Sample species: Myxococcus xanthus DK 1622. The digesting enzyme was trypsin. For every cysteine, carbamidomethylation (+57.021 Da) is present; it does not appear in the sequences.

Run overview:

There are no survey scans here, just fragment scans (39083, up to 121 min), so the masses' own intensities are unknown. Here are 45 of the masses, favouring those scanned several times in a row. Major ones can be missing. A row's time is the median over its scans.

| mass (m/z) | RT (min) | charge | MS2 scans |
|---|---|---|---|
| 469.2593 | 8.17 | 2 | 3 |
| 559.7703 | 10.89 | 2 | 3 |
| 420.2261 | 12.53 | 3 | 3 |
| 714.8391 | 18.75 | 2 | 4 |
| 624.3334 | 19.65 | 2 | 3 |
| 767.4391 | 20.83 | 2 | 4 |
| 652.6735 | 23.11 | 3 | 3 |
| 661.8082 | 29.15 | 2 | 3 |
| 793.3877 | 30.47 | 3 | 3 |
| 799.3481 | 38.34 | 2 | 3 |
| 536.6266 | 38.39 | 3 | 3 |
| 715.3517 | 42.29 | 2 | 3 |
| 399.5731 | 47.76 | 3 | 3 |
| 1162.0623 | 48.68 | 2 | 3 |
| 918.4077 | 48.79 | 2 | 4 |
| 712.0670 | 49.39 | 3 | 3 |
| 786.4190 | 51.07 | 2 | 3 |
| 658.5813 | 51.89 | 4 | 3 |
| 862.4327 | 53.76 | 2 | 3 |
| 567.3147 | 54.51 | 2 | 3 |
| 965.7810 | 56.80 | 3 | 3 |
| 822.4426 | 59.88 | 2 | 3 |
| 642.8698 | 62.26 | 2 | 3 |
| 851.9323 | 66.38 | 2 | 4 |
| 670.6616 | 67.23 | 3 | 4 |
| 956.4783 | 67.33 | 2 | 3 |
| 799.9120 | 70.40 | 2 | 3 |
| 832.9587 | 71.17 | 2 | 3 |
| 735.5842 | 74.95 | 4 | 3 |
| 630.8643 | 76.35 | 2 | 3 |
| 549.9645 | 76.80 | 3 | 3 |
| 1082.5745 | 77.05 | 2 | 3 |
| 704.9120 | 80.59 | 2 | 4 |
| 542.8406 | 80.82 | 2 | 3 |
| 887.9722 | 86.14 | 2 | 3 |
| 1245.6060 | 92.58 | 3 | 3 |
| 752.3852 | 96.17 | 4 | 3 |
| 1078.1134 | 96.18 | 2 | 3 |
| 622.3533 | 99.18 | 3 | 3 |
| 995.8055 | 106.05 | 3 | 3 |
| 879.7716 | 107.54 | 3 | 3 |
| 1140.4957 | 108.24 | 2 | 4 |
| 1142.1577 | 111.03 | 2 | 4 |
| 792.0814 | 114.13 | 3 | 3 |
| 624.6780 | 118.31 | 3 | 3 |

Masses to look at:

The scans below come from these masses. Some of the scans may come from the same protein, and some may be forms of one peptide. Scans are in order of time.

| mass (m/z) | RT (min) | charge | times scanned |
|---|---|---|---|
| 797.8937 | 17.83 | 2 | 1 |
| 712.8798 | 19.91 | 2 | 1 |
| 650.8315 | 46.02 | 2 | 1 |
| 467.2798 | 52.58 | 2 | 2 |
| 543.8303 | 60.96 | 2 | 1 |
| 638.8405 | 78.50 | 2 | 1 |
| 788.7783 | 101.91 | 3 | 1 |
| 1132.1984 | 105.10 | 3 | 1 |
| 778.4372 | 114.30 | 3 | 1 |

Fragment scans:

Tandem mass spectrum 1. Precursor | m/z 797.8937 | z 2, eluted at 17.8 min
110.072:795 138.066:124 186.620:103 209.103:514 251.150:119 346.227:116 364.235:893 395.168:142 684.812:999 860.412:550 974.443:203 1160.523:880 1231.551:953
Interpreted peaks: y7 (860.412); y8 (974.443); y10 (1160.523); y11 (1231.551); y12(2+) (684.812); b3 (364.235); b3-H2O (346.227); internal-HA (209.103); internal-LH (251.150); internal-HAGE (395.168); immonium H (110.072)
Call: LLHAGENPEEQTTR
Reliability: 0.90

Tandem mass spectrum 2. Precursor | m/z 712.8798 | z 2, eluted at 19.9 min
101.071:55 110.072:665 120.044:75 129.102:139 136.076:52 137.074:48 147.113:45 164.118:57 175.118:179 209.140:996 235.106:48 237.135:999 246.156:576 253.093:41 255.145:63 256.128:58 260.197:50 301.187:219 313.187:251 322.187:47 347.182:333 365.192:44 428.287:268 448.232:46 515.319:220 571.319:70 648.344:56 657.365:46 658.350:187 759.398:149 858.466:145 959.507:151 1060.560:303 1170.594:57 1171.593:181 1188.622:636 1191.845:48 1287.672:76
Interpreted peaks: y1 (175.118); y2 (246.156); y6 (658.350); y7 (759.398); y8 (858.466); y9 (959.507); y10 (1060.560); y11 (1188.622); b2 (237.135); b3 (365.192); y11-NH3 (1171.593); b3-H2O (347.182); b4-H2O (448.232); b6-H2O (648.344); a2 (209.140); immonium Q (101.071); immonium H (110.072)
Call: HVQTTVTPVTDAR
Reliability: 0.99

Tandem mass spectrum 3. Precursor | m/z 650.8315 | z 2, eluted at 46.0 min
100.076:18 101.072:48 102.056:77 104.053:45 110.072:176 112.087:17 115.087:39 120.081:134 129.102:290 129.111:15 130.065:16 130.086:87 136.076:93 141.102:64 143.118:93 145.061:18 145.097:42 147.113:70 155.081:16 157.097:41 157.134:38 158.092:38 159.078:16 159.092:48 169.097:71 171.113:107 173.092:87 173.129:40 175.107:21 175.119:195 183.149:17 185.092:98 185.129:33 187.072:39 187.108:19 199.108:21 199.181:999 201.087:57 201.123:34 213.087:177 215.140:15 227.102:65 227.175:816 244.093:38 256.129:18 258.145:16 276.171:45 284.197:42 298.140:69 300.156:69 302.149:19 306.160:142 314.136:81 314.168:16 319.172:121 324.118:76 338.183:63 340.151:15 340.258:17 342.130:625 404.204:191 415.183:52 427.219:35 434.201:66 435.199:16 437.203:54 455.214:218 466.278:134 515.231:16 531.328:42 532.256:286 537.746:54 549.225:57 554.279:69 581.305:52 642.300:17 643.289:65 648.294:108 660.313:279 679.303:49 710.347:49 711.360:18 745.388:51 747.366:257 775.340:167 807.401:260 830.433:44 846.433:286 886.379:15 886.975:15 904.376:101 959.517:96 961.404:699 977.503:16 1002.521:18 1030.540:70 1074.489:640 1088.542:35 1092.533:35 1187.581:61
Interpreted peaks: y1 (175.119); y2 (306.160); y3 (435.199); y4 (532.256); y5 (660.313); y6 (775.340); y7 (904.376); y8 (961.404); y9 (1074.489); y9(2+) (537.746); y10 (1187.581); b2 (227.175); b3 (340.258); y1-NH3 (158.092); y4-NH3 (515.231); y5-H2O (642.300); y5-NH3 (643.289); y7-H2O (886.379); b9-H2O (977.503); a2 (199.181); internal-LG-CO (143.118); internal-GE-CO (159.078); internal-LG (171.113); internal-GE (187.072); internal-PE-CO (199.108); internal-PE (227.102); internal-DQ (244.093); internal-LLG (284.197); internal-LGE (300.156); internal-LGED (415.183); immonium Q (101.072); immonium E (102.056); immonium M (104.053); immonium R-NH3 (112.087)
Call: ILLGEDQPEMR
Reliability: 0.99

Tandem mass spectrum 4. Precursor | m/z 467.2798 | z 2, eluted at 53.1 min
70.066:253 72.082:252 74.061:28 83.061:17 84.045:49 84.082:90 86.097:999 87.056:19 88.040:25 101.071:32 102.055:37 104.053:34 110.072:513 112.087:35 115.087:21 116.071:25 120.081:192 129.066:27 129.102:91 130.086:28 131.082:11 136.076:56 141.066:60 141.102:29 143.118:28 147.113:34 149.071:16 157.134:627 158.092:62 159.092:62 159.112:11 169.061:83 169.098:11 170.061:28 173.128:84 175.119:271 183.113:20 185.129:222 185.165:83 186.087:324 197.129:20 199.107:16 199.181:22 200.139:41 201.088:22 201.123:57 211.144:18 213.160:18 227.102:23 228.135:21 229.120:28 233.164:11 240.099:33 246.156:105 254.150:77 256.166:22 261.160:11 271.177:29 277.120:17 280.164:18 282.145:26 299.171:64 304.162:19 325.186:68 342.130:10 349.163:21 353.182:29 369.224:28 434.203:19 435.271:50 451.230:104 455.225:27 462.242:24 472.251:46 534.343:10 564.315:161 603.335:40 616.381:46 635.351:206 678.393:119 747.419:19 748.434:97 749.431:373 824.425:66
Interpreted peaks: y1 (175.119); y3 (435.271); y4 (534.343); y6 (678.393); y7 (749.431); b2 (185.129); b3 (256.166); y1-NH3 (158.092); y2-NH3 (271.177); a2 (157.134); internal-AG-CO (101.071); internal-AG (129.066); internal-FL-CO (233.164); internal-FL (261.160); immonium V (72.082); immonium L/I (86.097); immonium R-NH3 (112.087); immonium F (120.081)
Call: AIAGSVFLR
Reliability: 0.98
Probably mixed in: ANLAIFER (2+, m/z 467.26): b2 (186.087); b3 (299.171); y2 (304.162); y3 (451.230); y4 (564.315); y5 (635.351); y6 (748.434)

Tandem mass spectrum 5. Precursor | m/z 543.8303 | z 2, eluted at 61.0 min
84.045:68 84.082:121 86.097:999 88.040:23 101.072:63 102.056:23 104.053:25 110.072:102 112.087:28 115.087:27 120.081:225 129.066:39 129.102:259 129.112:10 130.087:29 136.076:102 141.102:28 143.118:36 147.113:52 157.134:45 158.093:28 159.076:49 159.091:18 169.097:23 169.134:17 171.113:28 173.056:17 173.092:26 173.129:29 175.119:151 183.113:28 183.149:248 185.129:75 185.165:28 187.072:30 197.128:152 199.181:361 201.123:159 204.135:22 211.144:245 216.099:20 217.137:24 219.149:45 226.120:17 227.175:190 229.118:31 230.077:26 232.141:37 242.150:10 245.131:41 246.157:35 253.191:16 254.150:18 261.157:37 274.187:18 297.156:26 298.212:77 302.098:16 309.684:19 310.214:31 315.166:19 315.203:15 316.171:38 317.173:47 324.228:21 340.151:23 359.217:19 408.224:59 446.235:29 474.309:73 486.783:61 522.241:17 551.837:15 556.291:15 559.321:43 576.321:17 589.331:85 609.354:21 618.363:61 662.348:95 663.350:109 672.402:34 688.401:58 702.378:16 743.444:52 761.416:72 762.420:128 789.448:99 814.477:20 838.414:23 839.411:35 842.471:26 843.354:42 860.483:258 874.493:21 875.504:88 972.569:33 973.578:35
Interpreted peaks: y1 (175.119); y2 (274.187); y4 (474.309); y5 (589.331); y6 (688.401); y7 (789.448); y8 (860.483); y9 (973.578); b2 (227.175); b3 (298.212); y1-NH3 (158.093); y8-H2O (842.471); a2 (199.181); immonium L/I (86.097); immonium D (88.040); immonium R-NH3 (112.087); immonium R (129.112)
Call: LLATVDSLVR
Reliability: 0.99
Probably mixed in: GDGLALLAEAR (2+, m/z 543.30): b2 (173.056); b3 (230.077); y2 (246.157); y4 (446.235); y5 (559.321); y6 (672.402); y7 (743.444)

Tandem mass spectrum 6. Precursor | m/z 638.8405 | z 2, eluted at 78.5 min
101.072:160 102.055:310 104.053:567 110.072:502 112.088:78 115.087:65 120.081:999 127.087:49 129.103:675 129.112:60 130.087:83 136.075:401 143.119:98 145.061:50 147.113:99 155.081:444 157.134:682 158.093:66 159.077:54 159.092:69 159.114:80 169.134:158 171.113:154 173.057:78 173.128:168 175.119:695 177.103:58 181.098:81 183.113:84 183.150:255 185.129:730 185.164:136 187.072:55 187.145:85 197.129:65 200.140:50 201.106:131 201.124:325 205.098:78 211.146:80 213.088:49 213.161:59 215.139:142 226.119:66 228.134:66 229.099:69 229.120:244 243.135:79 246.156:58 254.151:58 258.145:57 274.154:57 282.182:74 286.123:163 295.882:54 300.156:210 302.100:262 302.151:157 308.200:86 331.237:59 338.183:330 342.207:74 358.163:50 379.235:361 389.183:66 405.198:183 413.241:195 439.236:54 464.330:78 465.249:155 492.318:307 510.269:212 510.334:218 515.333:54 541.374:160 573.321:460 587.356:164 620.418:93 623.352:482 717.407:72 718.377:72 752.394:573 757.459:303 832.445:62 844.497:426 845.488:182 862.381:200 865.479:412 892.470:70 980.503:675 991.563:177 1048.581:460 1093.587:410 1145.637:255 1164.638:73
Interpreted peaks: y1 (175.119); y2 (246.156); y5 (587.356); y7 (757.459); y7(2+) (379.235); y8 (844.497); y9 (991.563); y10 (1048.581); y11 (1145.637); y11(2+) (573.321); b2 (229.099); b3 (286.123); y1-NH3 (158.093); a2 (201.106); internal-SGI (258.145); internal-GIE (300.156); internal-PGF (302.151); internal-PGFS (389.183); immonium E (102.055); immonium M (104.053); immonium R-NH3 (112.088); immonium F (120.081)
Call: MPGFSGIEVLAR
Reliability: 0.99
Probably mixed in: LALDLEIATYR (2+, m/z 639.36): b2 (185.129); y2 (338.183); b4 (413.241); y4 (510.269); y5 (623.352); y6 (752.394); y7 (865.479); y8 (980.503); y9 (1093.587); y10 (1164.638)

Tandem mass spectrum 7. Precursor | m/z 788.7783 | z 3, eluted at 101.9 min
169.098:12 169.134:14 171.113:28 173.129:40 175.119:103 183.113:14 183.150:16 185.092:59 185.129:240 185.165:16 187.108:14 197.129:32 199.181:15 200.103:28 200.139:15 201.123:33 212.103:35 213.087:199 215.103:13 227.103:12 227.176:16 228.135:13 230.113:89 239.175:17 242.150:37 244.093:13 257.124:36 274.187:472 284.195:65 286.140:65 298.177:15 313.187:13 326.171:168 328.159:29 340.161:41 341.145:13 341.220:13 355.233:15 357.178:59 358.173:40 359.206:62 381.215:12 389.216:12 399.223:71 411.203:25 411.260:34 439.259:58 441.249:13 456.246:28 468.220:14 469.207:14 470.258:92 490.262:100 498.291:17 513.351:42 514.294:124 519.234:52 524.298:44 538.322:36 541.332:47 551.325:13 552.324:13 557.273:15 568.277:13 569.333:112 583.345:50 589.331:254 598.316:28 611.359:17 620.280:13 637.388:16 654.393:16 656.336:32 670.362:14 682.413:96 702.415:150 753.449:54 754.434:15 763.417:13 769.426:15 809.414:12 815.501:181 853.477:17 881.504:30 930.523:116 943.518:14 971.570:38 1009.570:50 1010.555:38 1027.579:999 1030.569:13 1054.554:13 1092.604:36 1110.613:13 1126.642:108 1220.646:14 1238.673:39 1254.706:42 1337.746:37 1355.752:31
Interpreted peaks: y1 (175.119); y2 (274.187); y3 (389.216); y4 (490.262); y5 (589.331); y6 (702.415); y7 (815.501); y8 (930.523); y9 (1027.579); y9(2+) (514.294); y10 (1126.642); y11 (1254.706); y12 (1355.752); b2 (185.129); b3 (284.195); b4 (399.223); b5 (456.246); b6 (569.333); b7 (682.413); b8 (753.449); b9 (881.504); b10 (1009.570); b11 (1110.613); b12 (1238.673); b13 (1337.746); y9-NH3 (1010.555); b4-H2O (381.215); b6-H2O (551.325); b11-H2O (1092.604); a6 (541.332); internal-VP-CO (169.134); internal-GL (171.113); internal-VT-CO (173.129); internal-VT-H2O (183.113); internal-PD-CO (185.092); internal-VD-CO (187.108); internal-VP (197.129); internal-LL-CO (199.181); internal-AQ (200.103); internal-QV-CO (200.139); internal-VT (201.123); internal-QT-H2O (212.103); internal-PD (213.087); internal-VD (215.103); internal-LL (227.176); internal-QV (228.135); internal-QT (230.113); internal-QQ (257.124); internal-DGL (286.140); internal-LAQ (313.187); internal-PDL (326.171); internal-AQQ (328.159); internal-QQT-H2O (340.161); internal-GLLA (355.233); internal-QQT (358.173); internal-PDLI (439.259); internal-LAQQ (441.249); internal-PDLIV (538.322)
Call: ALVDGLLAQQTQVPDLIVTDVR
Reliability: 0.99

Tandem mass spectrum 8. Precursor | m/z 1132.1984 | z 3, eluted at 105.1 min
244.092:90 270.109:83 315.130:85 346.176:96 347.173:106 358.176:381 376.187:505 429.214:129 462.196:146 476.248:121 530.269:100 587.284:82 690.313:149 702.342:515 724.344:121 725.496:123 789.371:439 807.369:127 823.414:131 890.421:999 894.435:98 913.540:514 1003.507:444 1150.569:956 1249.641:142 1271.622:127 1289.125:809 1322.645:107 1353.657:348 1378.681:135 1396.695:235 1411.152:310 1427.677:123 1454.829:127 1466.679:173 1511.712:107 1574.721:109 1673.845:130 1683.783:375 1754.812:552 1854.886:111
Interpreted peaks: y4 (476.248); y6 (702.342); y7 (789.371); y8 (890.421); y9 (1003.507); y10 (1150.569); y11 (1249.641); y12 (1396.695); y13 (1511.712); y15 (1683.783); y16 (1754.812); y24(2+) (1289.125); b3 (376.187); b6 (690.313); y5-H2O (587.284); y12-H2O (1378.681); y30-H2O(2+) (1574.721); b3-H2O (358.176); b4-H2O (429.214); internal-QD (244.092); internal-PGD (270.109); internal-AQD (315.130); internal-FAQ (347.173); internal-FAQD (462.196)
Call: EVFAQDGAPGDFLGHVAGDDFVFITSPESVDR
Reliability: 0.90

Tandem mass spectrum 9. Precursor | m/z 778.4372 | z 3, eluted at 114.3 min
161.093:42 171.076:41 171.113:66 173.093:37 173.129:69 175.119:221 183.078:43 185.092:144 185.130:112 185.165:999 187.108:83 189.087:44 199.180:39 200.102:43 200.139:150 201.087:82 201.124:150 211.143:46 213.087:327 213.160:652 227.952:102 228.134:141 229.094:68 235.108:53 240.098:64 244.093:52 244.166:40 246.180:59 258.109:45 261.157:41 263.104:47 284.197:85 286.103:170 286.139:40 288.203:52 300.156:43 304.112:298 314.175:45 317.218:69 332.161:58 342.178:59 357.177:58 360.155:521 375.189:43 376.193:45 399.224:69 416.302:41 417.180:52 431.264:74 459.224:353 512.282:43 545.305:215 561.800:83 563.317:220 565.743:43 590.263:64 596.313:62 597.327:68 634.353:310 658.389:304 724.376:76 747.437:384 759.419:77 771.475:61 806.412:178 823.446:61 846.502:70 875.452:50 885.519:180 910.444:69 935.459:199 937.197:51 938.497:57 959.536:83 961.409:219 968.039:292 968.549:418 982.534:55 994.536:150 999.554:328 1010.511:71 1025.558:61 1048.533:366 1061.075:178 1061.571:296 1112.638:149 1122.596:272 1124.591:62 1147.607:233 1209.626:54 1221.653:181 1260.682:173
Interpreted peaks: y2 (246.180); y3 (317.218); y4 (431.264); y5 (545.305); y6 (658.389); y7 (771.475); y8 (885.519); y9 (999.554); y10 (1112.638); y17(2+) (968.039); y18(2+) (1025.558); y19(2+) (1061.075); b2 (213.160); b3 (284.197); b4 (399.224); b9 (994.536); b10 (1122.596); b10(2+) (561.800); b11 (1221.653); y9-NH3 (982.534); y17-NH3(2+) (959.536); a2 (185.165); internal-LAD (300.156); internal-LNN (342.178); internal-LDQ (357.177); internal-PNRLD (596.313); internal-PNRLDQ (724.376); y19(2+) isotope (1061.571)
Call: VLADPNRLDQVLNNLLNNAVK
Reliability: 0.99

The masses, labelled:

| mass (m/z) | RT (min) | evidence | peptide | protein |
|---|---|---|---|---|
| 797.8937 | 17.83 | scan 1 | LLHAGENPEEQTTR | histidine kinase (Q1D407) |
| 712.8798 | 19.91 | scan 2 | HVQTTVTPVTDAR | histidine kinase (Q1D407) |
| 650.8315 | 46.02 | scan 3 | ILLGEDQPEMR | Response regulator (Q1DDS7) |
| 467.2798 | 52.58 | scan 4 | AIAGSVFLR | histidine kinase (Q1D407) |
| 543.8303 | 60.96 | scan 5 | LLATVDSLVR | histidine kinase (Q1D407) |
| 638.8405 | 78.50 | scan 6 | MPGFSGIEVLAR | Response regulator (Q1DDS7) |
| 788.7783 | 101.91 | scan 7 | ALVDGLLAQQTQVPDLIVTDVR | Response regulator (Q1DDS7) |
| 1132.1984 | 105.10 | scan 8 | EVFAQDGAPGDFLGHVAGDDFVFITSPESVDR | histidine kinase (Q1D407) |
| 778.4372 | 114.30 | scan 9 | VLADPNRLDQVLNNLLNNAVK | histidine kinase (Q1D407) |

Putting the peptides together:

- Scans 1, 2, 4, 5, 8 and 9: 6 peptides of histidine kinase (MXAN_4445, Q1D407). These scans cover residues 341-354, 389-401, 535-555, 781-790, 985-1016 and 1089-1097 of its 1109 residues.
- Scans 3, 6 and 7: 3 peptides of Response regulator (MXAN_0935, Q1DDS7). These scans cover residues 104-114 and 140-173 of its 228 residues.